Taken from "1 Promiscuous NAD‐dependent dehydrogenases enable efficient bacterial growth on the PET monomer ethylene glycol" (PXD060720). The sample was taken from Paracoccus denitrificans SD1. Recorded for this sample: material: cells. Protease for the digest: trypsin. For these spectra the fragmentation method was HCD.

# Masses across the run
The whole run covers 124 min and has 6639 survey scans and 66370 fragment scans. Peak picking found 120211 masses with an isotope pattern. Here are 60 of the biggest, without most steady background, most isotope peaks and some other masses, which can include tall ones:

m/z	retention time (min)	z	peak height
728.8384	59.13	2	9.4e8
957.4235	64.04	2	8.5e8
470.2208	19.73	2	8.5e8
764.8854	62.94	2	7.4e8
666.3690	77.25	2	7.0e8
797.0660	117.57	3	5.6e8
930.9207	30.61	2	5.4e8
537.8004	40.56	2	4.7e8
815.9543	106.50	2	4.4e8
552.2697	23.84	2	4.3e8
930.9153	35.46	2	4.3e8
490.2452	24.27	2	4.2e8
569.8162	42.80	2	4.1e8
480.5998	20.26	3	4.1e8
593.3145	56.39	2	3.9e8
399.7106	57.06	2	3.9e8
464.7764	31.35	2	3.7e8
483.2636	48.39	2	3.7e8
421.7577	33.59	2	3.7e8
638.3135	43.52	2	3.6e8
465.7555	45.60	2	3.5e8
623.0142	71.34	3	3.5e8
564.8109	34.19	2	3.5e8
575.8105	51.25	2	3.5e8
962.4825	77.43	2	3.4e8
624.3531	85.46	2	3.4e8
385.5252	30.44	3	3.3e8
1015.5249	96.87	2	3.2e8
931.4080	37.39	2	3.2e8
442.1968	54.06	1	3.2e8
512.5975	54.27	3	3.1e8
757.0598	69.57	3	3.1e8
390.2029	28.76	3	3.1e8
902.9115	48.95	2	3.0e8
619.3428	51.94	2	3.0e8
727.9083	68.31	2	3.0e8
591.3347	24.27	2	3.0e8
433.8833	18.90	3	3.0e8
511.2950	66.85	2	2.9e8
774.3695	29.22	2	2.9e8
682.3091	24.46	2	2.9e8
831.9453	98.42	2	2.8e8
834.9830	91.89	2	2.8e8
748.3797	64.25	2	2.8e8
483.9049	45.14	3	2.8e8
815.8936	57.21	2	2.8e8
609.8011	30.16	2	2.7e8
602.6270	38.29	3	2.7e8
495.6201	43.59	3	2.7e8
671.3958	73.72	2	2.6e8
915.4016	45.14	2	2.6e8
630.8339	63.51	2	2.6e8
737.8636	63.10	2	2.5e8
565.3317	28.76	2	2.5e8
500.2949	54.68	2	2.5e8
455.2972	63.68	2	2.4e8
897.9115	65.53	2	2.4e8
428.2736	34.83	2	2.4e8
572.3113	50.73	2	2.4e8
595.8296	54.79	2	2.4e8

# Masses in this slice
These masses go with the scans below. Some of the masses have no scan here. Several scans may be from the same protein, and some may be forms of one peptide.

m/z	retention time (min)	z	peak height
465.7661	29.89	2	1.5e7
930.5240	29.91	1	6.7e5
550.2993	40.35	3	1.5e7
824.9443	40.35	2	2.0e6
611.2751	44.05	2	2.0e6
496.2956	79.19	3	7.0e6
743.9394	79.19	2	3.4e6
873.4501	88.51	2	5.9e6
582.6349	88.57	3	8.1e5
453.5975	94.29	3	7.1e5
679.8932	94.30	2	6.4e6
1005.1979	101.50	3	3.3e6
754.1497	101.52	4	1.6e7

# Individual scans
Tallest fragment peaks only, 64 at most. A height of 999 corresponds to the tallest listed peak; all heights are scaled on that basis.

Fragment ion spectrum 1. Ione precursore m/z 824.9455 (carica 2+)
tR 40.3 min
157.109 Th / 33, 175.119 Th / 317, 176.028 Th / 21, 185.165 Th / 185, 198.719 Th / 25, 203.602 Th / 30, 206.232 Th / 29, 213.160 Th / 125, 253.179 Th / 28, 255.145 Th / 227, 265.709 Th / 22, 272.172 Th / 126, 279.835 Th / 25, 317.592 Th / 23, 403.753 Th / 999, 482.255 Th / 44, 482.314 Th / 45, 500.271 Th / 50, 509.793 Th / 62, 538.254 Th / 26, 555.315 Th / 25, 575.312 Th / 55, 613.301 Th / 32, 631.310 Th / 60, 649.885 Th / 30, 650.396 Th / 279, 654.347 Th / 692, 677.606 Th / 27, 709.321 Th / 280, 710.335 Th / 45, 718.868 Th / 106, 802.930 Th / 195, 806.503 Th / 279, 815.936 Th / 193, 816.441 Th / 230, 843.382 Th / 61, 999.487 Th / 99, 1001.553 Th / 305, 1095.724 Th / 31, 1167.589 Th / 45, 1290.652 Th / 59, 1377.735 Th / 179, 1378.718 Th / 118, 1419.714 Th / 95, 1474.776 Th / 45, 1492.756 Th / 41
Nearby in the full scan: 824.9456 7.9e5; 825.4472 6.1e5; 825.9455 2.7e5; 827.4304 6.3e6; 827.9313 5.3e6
Peptide: VIEGTMPDRPAPLPR
Confidence: 99%
Runners-up: -
Source protein: LexA repressor (lexA, A1B3Z0)
Labelled peaks:
* 157.109 = y1-H2O
* 175.119 = y1
* 185.165 = a2
* 213.160 = b2
* 255.145 = y2-NH3
* 272.172 = y2
* 403.753 = y7²⁺
* 482.255 = b5-H2O
* 482.314 = y4
* 500.271 = b5
* 509.793 = y9²⁺
* 575.312 = y10²⁺
* 613.301 = b6-H2O
* 631.310 = b6
* 650.396 = y6
* 654.347 = y12²⁺
* 718.868 = y13²⁺
* 806.503 = y7
* 815.936 = precursor-H2O²⁺
* 816.441 = precursor-NH3²⁺
* 843.382 = b8
* 999.487 = b9
* 1001.553 = y9-NH3
* 1167.589 = b11
* 1290.652 = y12-NH3
* 1377.735 = b13
* 1419.714 = y13-NH3
* 1474.776 = b14

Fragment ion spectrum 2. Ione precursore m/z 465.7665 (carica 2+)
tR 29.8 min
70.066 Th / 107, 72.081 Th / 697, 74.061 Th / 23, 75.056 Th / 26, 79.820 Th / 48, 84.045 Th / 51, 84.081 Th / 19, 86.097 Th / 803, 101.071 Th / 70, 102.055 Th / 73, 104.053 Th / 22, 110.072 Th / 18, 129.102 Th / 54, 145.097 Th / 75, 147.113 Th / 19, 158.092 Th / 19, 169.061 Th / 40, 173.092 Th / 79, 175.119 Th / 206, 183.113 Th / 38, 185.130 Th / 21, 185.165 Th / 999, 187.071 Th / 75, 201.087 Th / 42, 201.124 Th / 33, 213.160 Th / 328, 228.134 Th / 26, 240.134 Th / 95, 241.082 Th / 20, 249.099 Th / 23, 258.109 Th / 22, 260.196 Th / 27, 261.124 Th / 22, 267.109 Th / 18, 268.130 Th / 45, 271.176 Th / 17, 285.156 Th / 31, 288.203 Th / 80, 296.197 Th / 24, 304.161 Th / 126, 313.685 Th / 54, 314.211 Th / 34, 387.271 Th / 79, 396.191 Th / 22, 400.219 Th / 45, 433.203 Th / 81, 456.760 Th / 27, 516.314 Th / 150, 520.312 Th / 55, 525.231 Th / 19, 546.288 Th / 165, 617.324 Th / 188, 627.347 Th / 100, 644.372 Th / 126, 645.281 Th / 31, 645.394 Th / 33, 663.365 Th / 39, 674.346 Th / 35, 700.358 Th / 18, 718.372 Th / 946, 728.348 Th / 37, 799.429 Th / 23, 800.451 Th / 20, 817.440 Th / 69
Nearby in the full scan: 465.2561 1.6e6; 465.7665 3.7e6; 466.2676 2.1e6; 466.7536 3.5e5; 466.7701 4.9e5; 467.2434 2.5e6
Peptide: LVTALEER
Confidence: 99%
Runners-up: -
Source protein: LexA repressor (lexA, A1B3Z0)
Labelled peaks:
* 72.081 = imm(V)
* 74.061 = imm(T)
* 84.045 = imm(E-H2O)
* 86.097 = imm(L/I)
* 102.055 = imm(E)
* 145.097 = internal-TA-CO
* 158.092 = y1-NH3
* 173.092 = internal-TA
* 175.119 = y1
* 183.113 = internal-VT-H2O
* 185.130 = internal-AL
* 185.165 = a2
* 201.124 = internal-VT
* 213.160 = b2
* 296.197 = b3-H2O
* 304.161 = y2
* 400.219 = y7-H2O²⁺
* 433.203 = y3
* 456.760 = precursor-H2O²⁺
* 546.288 = y4
* 617.324 = y5
* 700.358 = y6-H2O
* 718.372 = y6
* 799.429 = y7-H2O
* 817.440 = y7

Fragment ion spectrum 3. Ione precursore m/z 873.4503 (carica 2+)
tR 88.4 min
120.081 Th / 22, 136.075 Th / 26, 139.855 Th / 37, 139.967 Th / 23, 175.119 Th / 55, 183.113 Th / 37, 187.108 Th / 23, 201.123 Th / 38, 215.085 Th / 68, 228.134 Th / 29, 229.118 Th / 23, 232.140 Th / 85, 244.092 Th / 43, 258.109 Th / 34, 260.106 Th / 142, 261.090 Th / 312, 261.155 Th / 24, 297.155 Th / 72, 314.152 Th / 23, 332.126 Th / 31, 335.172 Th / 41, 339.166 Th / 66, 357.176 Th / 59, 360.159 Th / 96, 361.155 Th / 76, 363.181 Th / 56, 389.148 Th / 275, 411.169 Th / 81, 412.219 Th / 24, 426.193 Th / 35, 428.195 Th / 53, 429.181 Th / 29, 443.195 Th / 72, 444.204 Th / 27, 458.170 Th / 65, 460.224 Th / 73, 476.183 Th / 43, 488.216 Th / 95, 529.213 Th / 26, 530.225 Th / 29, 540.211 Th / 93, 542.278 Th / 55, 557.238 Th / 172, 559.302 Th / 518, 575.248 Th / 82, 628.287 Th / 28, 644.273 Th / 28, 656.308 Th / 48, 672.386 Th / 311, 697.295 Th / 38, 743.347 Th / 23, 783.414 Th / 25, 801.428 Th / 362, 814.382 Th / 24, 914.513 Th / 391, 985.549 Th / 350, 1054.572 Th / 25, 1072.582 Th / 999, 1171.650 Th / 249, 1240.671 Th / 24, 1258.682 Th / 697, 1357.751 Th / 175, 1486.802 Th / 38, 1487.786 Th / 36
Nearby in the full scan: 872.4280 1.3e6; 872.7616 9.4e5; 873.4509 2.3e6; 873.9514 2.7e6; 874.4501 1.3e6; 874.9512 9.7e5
Peptide: GAMEVSVSAIELPVMGR
Confidence: 99%
Runners-up: -
Source protein: LexA repressor (lexA, A1B3Z0)
Labelled peaks:
* 175.119 = y1
* 187.108 = internal-VS
* 201.123 = internal-EV-CO
* 229.118 = internal-EV
* 232.140 = y2
* 260.106 = b3
* 261.090 = internal-ME
* 332.126 = internal-AME
* 360.159 = internal-MEV
* 361.155 = a4
* 363.181 = y3
* 389.148 = b4
* 460.224 = a5
* 488.216 = b5
* 542.278 = y5-NH3
* 557.238 = b6-H2O
* 559.302 = y5
* 575.248 = b6
* 656.308 = b7-H2O
* 672.386 = y6
* 783.414 = y7-H2O
* 801.428 = y7
* 814.382 = b9-H2O
* 914.513 = y8
* 985.549 = y9
* 1054.572 = y10-H2O
* 1072.582 = y10
* 1171.650 = y11
* 1240.671 = y12-H2O
* 1258.682 = y12
* 1357.751 = y13
* 1486.802 = y14

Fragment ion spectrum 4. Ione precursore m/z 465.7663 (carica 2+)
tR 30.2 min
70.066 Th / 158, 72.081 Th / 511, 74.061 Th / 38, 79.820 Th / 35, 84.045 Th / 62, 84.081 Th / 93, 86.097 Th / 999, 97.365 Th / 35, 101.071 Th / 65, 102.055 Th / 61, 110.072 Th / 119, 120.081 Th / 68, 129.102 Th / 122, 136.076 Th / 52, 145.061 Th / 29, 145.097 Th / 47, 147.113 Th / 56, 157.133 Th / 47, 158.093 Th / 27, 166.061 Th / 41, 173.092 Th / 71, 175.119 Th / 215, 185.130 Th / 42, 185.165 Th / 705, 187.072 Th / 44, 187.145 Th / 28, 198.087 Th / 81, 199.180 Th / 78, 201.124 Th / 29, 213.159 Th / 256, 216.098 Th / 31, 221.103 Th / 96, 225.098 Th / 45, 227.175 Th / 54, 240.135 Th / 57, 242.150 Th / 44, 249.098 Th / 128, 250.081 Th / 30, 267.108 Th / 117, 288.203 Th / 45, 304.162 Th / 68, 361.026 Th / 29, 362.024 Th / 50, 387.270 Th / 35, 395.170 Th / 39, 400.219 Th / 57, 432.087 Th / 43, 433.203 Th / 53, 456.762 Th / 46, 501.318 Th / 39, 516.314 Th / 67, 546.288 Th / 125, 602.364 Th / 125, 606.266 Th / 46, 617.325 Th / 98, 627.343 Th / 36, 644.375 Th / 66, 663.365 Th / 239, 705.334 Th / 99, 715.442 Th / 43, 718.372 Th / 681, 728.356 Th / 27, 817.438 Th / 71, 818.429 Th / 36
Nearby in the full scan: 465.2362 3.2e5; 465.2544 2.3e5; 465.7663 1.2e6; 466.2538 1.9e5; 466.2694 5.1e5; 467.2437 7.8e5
Same precursor as scan 2 and at about the same time. Shared peaks include that scan's b2, y1, y2, y3, y4, y5, y6 and y7.
Peptide: LVTALEER
Confidence: 99%
Runners-up: -
Source protein: LexA repressor (lexA, A1B3Z0)
Labelled peaks:
* 72.081 = imm(V)
* 74.061 = imm(T)
* 84.045 = imm(E-H2O)
* 86.097 = imm(L/I)
* 102.055 = imm(E)
* 145.097 = internal-TA-CO
* 157.133 = internal-AL-CO
* 158.093 = y1-NH3
* 173.092 = internal-TA
* 175.119 = y1
* 185.130 = internal-AL
* 185.165 = a2
* 201.124 = internal-VT
* 213.159 = b2
* 304.162 = y2
* 400.219 = y7-H2O²⁺
* 433.203 = y3
* 456.762 = precursor-H2O²⁺
* 546.288 = y4
* 617.325 = y5
* 718.372 = y6
* 817.438 = y7

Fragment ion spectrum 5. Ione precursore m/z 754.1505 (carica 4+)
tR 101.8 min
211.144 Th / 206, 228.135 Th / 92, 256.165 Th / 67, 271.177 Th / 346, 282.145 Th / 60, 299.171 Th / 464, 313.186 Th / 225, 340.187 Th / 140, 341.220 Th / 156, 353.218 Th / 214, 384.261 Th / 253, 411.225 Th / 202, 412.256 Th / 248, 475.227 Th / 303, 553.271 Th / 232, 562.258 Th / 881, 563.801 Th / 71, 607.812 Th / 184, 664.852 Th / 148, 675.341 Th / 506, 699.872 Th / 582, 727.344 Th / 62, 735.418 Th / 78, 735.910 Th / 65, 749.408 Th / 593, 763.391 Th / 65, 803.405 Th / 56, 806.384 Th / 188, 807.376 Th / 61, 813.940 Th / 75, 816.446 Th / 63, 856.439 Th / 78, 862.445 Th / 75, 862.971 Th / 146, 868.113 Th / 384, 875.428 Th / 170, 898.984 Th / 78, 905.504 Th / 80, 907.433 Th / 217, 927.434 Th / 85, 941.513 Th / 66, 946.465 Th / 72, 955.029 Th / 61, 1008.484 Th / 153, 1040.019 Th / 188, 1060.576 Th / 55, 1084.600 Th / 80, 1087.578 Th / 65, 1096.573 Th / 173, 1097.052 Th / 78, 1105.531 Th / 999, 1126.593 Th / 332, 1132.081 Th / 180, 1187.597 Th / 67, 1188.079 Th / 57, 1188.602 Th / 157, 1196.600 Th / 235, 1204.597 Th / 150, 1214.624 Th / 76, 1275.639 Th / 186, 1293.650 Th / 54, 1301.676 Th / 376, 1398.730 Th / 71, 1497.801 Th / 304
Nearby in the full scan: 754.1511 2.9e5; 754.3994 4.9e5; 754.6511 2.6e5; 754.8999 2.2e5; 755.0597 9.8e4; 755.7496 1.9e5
Peptide: IAAGVPIEAISEISHHIAVPTTMLSGQDR
Confidence: 99%
Runners-up: -
Source protein: LexA repressor (lexA, A1B3Z0)
Labelled peaks:
* 211.144 = internal-PI
* 228.135 = internal-AGV
* 256.165 = b3
* 299.171 = internal-AAGV
* 313.186 = b4
* 340.187 = internal-PIE
* 384.261 = a5
* 411.225 = internal-PIEA
* 412.256 = b5
* 475.227 = y4
* 553.271 = y10²⁺
* 562.258 = y5
* 675.341 = y6
* 735.910 = b15-H2O²⁺
* 763.391 = y14²⁺
* 806.384 = y7
* 868.113 = y24³⁺
* 875.428 = y16²⁺
* 905.504 = b18²⁺
* 907.433 = y8
* 955.029 = b19²⁺
* 1008.484 = y9
* 1040.019 = y19²⁺
* 1096.573 = y20²⁺
* 1105.531 = y10
* 1132.081 = y21²⁺
* 1187.597 = y22-H2O²⁺
* 1188.079 = y22-NH3²⁺
* 1196.600 = y22²⁺
* 1204.597 = y11
* 1275.639 = y12
* 1301.676 = y24²⁺

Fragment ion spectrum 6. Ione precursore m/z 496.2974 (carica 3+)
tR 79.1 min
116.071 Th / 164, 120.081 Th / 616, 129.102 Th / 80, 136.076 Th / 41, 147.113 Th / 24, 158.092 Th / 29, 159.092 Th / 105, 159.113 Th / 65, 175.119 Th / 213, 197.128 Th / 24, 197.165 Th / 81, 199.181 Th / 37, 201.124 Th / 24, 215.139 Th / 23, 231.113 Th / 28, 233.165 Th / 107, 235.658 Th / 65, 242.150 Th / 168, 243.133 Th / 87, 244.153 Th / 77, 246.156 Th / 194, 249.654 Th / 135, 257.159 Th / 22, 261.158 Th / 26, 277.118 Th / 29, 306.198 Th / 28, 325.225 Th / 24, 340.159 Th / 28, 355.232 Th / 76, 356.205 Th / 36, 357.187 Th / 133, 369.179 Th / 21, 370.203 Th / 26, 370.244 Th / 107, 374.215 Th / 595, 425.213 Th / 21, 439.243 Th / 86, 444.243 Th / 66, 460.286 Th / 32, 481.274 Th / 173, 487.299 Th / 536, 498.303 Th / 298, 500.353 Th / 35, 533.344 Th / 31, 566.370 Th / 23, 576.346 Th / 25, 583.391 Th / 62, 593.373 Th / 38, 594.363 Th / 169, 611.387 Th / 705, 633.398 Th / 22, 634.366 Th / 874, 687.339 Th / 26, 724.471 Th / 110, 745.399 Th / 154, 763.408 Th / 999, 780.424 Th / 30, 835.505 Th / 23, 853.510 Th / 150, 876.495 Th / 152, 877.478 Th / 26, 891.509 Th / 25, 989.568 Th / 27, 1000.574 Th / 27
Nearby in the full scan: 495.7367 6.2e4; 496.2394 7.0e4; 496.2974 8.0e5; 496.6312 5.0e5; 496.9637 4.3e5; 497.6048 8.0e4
Peptide: KQIQLLEFIQAR
Confidence: 99%
Runners-up: -
Source protein: LexA repressor (lexA, A1B3Z0)
Labelled peaks:
* 120.081 = b2-H2O²⁺
* 158.092 = y1-NH3
* 175.119 = y1
* 215.139 = internal-LE-CO
* 233.165 = internal-FI-CO
* 242.150 = internal-QI
* 243.133 = internal-LE
* 244.153 = y4²⁺
* 246.156 = y2
* 249.654 = b4²⁺
* 257.159 = b2
* 261.158 = internal-FI
* 277.118 = internal-EF
* 306.198 = b5²⁺
* 355.232 = internal-IQL
* 356.205 = y3-H2O
* 357.187 = y3-NH3
* 370.244 = b3
* 374.215 = y3
* 481.274 = b4-NH3
* 487.299 = y4
* 498.303 = b4
* 583.391 = a5
* 593.373 = b5-H2O
* 594.363 = b5-NH3
* 611.387 = b5
* 634.366 = y5
* 724.471 = b6
* 745.399 = y6-H2O
* 763.408 = y6
* 835.505 = b7-H2O
* 853.510 = b7
* 876.495 = y7
* 989.568 = y8
* 1000.574 = b8

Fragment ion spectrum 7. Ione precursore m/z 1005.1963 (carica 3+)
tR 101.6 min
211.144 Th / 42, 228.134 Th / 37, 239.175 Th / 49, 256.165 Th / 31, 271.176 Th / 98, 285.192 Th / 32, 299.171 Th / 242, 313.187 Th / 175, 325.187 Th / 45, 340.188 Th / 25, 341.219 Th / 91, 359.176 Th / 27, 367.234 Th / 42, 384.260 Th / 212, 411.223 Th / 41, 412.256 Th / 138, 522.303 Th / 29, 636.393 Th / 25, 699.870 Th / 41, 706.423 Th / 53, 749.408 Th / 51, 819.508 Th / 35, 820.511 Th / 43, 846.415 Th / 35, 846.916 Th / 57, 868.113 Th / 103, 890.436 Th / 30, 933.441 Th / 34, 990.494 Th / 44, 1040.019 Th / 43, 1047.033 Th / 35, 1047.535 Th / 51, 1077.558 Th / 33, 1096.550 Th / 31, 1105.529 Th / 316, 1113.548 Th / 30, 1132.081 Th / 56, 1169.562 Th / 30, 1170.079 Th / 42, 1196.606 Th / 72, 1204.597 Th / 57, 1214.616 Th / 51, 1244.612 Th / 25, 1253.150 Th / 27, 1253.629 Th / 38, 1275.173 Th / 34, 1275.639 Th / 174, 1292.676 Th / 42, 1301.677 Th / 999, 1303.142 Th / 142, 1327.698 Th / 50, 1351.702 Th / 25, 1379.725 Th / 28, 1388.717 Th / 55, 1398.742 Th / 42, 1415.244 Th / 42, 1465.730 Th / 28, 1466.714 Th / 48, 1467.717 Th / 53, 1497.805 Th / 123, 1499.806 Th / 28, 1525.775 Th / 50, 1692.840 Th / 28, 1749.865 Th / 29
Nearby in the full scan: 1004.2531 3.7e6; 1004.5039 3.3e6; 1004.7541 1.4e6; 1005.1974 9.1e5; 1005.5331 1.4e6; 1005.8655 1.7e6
The same neutral mass as scan 5, at another charge and at about the same time. The peaks in common include scan 5's y10, y11, y12, y19²⁺, y20²⁺, y21²⁺, y22²⁺ and y24²⁺.
Peptide: IAAGVPIEAISEISHHIAVPTTMLSGQDR
Confidence: 99%
Runners-up: -
Source protein: LexA repressor (lexA, A1B3Z0)
Labelled peaks:
* 211.144 = internal-PI
* 228.134 = internal-AGV
* 256.165 = b3
* 285.192 = a4
* 299.171 = internal-AAGV
* 313.187 = b4
* 325.187 = internal-AGVP
* 340.188 = internal-PIE
* 367.234 = internal-GVPI
* 384.260 = a5
* 411.223 = internal-PIEA
* 412.256 = b5
* 1040.019 = y19²⁺
* 1096.550 = y20²⁺
* 1105.529 = y10
* 1132.081 = y21²⁺
* 1196.606 = y22²⁺
* 1204.597 = y11
* 1244.612 = y23-NH3²⁺
* 1253.150 = y23²⁺
* 1275.639 = y12
* 1292.676 = y24-H2O²⁺
* 1301.677 = y24²⁺
* 1379.725 = y26²⁺
* 1388.717 = y13
* 1415.244 = y27²⁺
* 1525.775 = y14
* 1749.865 = y16

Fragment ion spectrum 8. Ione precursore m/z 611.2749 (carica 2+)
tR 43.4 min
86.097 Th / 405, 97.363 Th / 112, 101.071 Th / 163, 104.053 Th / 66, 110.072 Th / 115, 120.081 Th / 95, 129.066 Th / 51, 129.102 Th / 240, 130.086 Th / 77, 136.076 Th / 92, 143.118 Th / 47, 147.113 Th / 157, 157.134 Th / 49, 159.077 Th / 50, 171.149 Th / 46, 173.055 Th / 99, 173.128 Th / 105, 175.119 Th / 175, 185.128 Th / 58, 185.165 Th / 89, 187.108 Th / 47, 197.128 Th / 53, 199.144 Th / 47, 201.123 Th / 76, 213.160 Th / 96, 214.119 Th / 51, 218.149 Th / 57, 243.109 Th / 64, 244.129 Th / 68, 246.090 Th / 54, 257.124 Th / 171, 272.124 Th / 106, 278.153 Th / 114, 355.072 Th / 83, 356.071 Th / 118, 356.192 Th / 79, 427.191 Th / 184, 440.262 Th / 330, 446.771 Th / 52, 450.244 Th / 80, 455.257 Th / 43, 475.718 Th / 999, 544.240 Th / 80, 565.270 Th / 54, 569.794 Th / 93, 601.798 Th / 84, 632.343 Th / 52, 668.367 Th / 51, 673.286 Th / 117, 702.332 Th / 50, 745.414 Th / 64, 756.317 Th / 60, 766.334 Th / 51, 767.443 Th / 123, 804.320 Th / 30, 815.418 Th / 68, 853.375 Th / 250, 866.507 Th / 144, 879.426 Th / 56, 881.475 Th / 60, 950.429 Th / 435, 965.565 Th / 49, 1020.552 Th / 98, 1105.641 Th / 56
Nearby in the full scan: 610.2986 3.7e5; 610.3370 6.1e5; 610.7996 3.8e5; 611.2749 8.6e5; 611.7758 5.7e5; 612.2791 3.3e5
Peptide: DGVPPSFDEMK
Confidence: 99%
Runners-up: -
Source protein: LexA repressor (lexA, A1B3Z0)
Labelled peaks:
* 104.053 = imm(M)
* 120.081 = imm(F)
* 129.102 = y1-H2O
* 130.086 = y1-NH3
* 147.113 = y1
* 173.055 = b2
* 244.129 = a3
* 272.124 = b3
* 278.153 = y2
* 427.191 = y7²⁺
* 475.718 = y8²⁺
* 544.240 = internal-PPSFD
* 673.286 = internal-PPSFDE
* 756.317 = y6
* 853.375 = y7
* 950.429 = y8
Likely interfering peptide: AGQVVVLDPAPR, charge 2, m/z 611.35; its peaks: b2 129.066, y1 175.119, b3 257.124, b4 356.192, y4 440.262, b5 455.257, y6 668.367, y7 767.443, y8 866.507

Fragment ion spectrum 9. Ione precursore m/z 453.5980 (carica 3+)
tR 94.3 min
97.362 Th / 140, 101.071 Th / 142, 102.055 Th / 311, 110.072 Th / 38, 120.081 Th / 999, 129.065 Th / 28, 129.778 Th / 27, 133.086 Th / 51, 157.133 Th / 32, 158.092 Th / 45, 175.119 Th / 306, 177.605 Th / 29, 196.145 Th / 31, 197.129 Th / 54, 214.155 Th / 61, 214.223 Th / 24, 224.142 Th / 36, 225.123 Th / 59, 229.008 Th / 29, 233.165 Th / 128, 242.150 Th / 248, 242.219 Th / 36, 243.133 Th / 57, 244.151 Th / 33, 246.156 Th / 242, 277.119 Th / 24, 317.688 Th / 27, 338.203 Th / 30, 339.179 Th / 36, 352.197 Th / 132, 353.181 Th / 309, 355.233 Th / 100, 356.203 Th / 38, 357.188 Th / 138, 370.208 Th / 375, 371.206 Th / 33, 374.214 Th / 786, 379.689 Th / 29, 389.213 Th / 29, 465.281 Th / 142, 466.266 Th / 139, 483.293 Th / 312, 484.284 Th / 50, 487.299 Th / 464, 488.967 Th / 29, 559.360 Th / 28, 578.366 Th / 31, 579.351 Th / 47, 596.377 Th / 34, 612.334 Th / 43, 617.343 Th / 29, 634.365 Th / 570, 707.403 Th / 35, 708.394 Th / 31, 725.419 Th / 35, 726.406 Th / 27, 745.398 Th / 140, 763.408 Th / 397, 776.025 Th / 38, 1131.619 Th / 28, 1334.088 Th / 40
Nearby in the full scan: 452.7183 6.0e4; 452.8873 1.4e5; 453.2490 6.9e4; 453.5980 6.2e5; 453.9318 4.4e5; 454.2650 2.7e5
Compared with scan 6, this peptide measures about 128.10 Da lighter. The peaks in common include that scan's y1, y2, y3, y4, y4²⁺, y5 and y6. Moved by the same mass: scan 6's b3 to 242.150 (b2 here), b4 to 370.208 (b3 here), b5 to 483.293 (b4 here), b6 to 596.377 (b5 here), b7 to 725.419 (b6 here).
Peptide: QIQLLEFIQAR
Confidence: 99%
Runners-up: -
Source protein: LexA repressor (lexA, A1B3Z0)
Labelled peaks:
* 101.071 = a1
* 102.055 = imm(E)
* 120.081 = imm(F)
* 158.092 = y1-NH3
* 175.119 = y1
* 214.155 = a2
* 224.142 = b2-H2O
* 225.123 = b2-NH3
* 242.150 = b2
* 243.133 = internal-LE
* 244.151 = y4²⁺
* 246.156 = y2
* 277.119 = internal-EF
* 317.688 = y5²⁺
* 352.197 = b3-H2O
* 353.181 = b3-NH3
* 355.233 = internal-IQL
* 356.203 = y3-H2O
* 357.188 = y3-NH3
* 370.208 = b3
* 374.214 = y3
* 465.281 = b4-H2O
* 466.266 = b4-NH3
* 483.293 = b4
* 487.299 = y4
* 578.366 = b5-H2O
* 579.351 = b5-NH3
* 596.377 = b5
* 617.343 = y5-NH3
* 634.365 = y5
* 707.403 = b6-H2O
* 708.394 = b6-NH3
* 725.419 = b6
* 745.398 = y6-H2O
* 763.408 = y6

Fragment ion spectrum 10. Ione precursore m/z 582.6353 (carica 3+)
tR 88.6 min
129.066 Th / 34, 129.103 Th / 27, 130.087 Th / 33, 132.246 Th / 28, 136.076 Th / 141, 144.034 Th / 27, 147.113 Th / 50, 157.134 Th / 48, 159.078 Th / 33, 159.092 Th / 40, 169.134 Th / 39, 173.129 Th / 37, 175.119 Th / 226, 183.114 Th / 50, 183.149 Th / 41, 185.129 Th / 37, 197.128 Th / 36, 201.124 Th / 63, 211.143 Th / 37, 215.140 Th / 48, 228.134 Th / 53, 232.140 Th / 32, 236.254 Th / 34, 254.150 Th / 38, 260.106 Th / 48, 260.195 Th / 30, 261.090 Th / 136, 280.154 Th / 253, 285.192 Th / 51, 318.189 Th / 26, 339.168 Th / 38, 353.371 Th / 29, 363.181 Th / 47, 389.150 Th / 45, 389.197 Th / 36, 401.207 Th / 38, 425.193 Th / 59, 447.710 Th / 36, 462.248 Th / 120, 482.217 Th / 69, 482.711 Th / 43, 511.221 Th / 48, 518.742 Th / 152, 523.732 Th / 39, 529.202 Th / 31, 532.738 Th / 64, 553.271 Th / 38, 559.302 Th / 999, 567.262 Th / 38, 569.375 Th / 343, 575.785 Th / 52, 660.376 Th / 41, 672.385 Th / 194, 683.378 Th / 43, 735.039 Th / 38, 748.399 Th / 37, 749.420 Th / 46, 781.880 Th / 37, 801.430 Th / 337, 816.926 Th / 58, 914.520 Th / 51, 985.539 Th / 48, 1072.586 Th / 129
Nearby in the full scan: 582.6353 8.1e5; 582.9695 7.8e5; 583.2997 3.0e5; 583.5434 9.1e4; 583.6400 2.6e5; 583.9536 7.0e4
The same neutral mass as scan 3, at another charge and at about the same time. Recurring here: scan 3's y2, y3, y5, y6, y7, y8, y9 and y10.
Peptide: GAMEVSVSAIELPVMGR
Confidence: 99%
Runners-up: -
Source protein: LexA repressor (lexA, A1B3Z0)
Labelled peaks:
* 129.066 = b2
* 157.134 = internal-AI-CO
* 159.078 = internal-SA
* 169.134 = internal-PV-CO
* 175.119 = y1
* 183.149 = internal-LP-CO
* 185.129 = internal-AI
* 197.128 = internal-PV
* 211.143 = internal-LP
* 232.140 = y2
* 260.106 = b3
* 261.090 = internal-ME
* 280.154 = y5²⁺
* 363.181 = y3
* 389.150 = b4
* 462.248 = y4
* 559.302 = y5
* 672.385 = y6
* 801.430 = y7
* 914.520 = y8
* 985.539 = y9
* 1072.586 = y10

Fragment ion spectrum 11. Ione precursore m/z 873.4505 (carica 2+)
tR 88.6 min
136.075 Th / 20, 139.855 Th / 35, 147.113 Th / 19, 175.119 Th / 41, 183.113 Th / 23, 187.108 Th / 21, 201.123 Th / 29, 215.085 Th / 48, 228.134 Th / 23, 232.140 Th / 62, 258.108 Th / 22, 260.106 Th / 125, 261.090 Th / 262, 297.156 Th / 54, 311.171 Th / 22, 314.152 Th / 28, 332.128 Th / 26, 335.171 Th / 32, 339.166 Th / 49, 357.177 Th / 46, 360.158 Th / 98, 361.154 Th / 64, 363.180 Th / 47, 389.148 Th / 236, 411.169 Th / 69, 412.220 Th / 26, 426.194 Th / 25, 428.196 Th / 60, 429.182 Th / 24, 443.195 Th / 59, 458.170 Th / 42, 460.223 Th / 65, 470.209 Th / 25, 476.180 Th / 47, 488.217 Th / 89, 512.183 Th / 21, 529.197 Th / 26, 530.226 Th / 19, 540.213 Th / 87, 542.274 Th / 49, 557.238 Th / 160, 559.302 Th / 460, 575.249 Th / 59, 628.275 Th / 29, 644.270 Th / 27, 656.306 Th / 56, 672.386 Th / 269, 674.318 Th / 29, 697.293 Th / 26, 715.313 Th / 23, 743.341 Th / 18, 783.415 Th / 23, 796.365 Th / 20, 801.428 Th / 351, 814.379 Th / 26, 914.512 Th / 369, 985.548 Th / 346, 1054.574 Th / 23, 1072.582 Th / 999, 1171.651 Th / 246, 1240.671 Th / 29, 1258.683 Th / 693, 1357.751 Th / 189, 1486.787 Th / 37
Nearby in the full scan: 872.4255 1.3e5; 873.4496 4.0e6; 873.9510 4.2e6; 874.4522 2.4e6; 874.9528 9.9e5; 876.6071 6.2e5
Same precursor as scan 3 and at about the same time. Shared peaks include that scan's y7, y8, y9, y10, y11, y12, y13 and y14.
Peptide: GAMEVSVSAIELPVMGR
Confidence: 99%
Runners-up: -
Source protein: LexA repressor (lexA, A1B3Z0)
Labelled peaks:
* 175.119 = y1
* 187.108 = internal-VS
* 232.140 = y2
* 260.106 = b3
* 261.090 = internal-ME
* 332.128 = internal-AME
* 360.158 = internal-MEV
* 361.154 = a4
* 363.180 = y3
* 389.148 = b4
* 460.223 = a5
* 470.209 = b5-H2O
* 488.217 = b5
* 542.274 = y5-NH3
* 557.238 = b6-H2O
* 559.302 = y5
* 575.249 = b6
* 656.306 = b7-H2O
* 672.386 = y6
* 674.318 = b7
* 743.341 = b8-H2O
* 783.415 = y7-H2O
* 801.428 = y7
* 814.379 = b9-H2O
* 914.512 = y8
* 985.548 = y9
* 1054.574 = y10-H2O
* 1072.582 = y10
* 1171.651 = y11
* 1240.671 = y12-H2O
* 1258.683 = y12
* 1357.751 = y13
* 1486.787 = y14

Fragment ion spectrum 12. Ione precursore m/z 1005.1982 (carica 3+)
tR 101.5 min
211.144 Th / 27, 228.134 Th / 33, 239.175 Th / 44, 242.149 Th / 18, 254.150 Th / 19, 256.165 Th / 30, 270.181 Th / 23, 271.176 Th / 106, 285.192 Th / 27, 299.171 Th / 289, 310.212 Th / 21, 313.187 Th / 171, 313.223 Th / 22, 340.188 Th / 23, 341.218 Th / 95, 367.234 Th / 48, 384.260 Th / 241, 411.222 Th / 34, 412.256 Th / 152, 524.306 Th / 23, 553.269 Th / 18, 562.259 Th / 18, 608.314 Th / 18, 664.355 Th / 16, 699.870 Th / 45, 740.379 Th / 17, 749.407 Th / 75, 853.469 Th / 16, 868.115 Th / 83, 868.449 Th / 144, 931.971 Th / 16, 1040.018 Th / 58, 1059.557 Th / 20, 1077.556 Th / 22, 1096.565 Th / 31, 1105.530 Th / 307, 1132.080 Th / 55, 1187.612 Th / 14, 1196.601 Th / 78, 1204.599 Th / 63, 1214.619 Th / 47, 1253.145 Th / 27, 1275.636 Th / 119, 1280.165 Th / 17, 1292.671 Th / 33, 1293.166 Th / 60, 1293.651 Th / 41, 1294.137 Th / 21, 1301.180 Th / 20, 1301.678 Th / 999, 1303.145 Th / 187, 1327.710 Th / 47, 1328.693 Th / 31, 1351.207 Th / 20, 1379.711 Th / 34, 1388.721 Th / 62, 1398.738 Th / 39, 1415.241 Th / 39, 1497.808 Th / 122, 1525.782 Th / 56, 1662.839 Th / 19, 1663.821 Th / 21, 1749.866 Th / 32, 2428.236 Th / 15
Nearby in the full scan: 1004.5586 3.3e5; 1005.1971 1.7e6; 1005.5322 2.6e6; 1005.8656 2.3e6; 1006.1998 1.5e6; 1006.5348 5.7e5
The same neutral mass as scan 5, at another charge and at about the same time. The peaks in common include that scan's y10²⁺, y11, y12, y19²⁺, y20²⁺, y21²⁺, y22²⁺ and y24²⁺.
Peptide: IAAGVPIEAISEISHHIAVPTTMLSGQDR
Confidence: 99%
Runners-up: -
Source protein: LexA repressor (lexA, A1B3Z0)
Labelled peaks:
* 211.144 = internal-PI
* 228.134 = internal-AGV
* 254.150 = internal-GVP
* 256.165 = b3
* 285.192 = a4
* 299.171 = internal-AAGV
* 310.212 = internal-VPI
* 313.187 = b4
* 340.188 = internal-PIE
* 367.234 = internal-GVPI
* 384.260 = a5
* 411.222 = internal-PIEA
* 412.256 = b5
* 524.306 = internal-PIEAI
* 553.269 = y10²⁺
* 562.259 = y5
* 1040.018 = y19²⁺
* 1096.565 = y20²⁺
* 1105.530 = y10
* 1132.080 = y21²⁺
* 1196.601 = y22²⁺
* 1204.599 = y11
* 1253.145 = y23²⁺
* 1275.636 = y12
* 1292.671 = y24-H2O²⁺
* 1293.166 = y24-NH3²⁺
* 1301.678 = y24²⁺
* 1351.207 = y25²⁺
* 1379.711 = y26²⁺
* 1388.721 = y13
* 1415.241 = y27²⁺
* 1525.782 = y14
* 1662.839 = y15
* 1749.866 = y16

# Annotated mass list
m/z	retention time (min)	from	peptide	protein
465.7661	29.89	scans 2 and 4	LVTALEER	lexA
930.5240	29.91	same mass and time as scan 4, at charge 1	LVTALEER	lexA
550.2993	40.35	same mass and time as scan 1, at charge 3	VIEGTMPDRPAPLPR	lexA
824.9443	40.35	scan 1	VIEGTMPDRPAPLPR	lexA
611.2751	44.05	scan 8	DGVPPSFDEMK	lexA
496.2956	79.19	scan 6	KQIQLLEFIQAR	lexA
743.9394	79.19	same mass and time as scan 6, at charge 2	KQIQLLEFIQAR	lexA
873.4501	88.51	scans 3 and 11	GAMEVSVSAIELPVMGR	lexA
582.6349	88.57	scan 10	GAMEVSVSAIELPVMGR	lexA
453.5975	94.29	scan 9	QIQLLEFIQAR	lexA
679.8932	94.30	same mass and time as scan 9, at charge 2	QIQLLEFIQAR	lexA
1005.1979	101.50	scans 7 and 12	IAAGVPIEAISEISHHIAVPTTMLSGQDR	lexA
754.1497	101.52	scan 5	IAAGVPIEAISEISHHIAVPTTMLSGQDR	lexA

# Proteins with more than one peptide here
- Scans 1, 2, 3, 4, 5, 6, 7, 8, 9, 10, 11 and 12: 7 peptides of LexA repressor (lexA, A1B3Z0). These scans cover residues 5-16, 20-30, 44-51 and 83-143 of its 232 residues.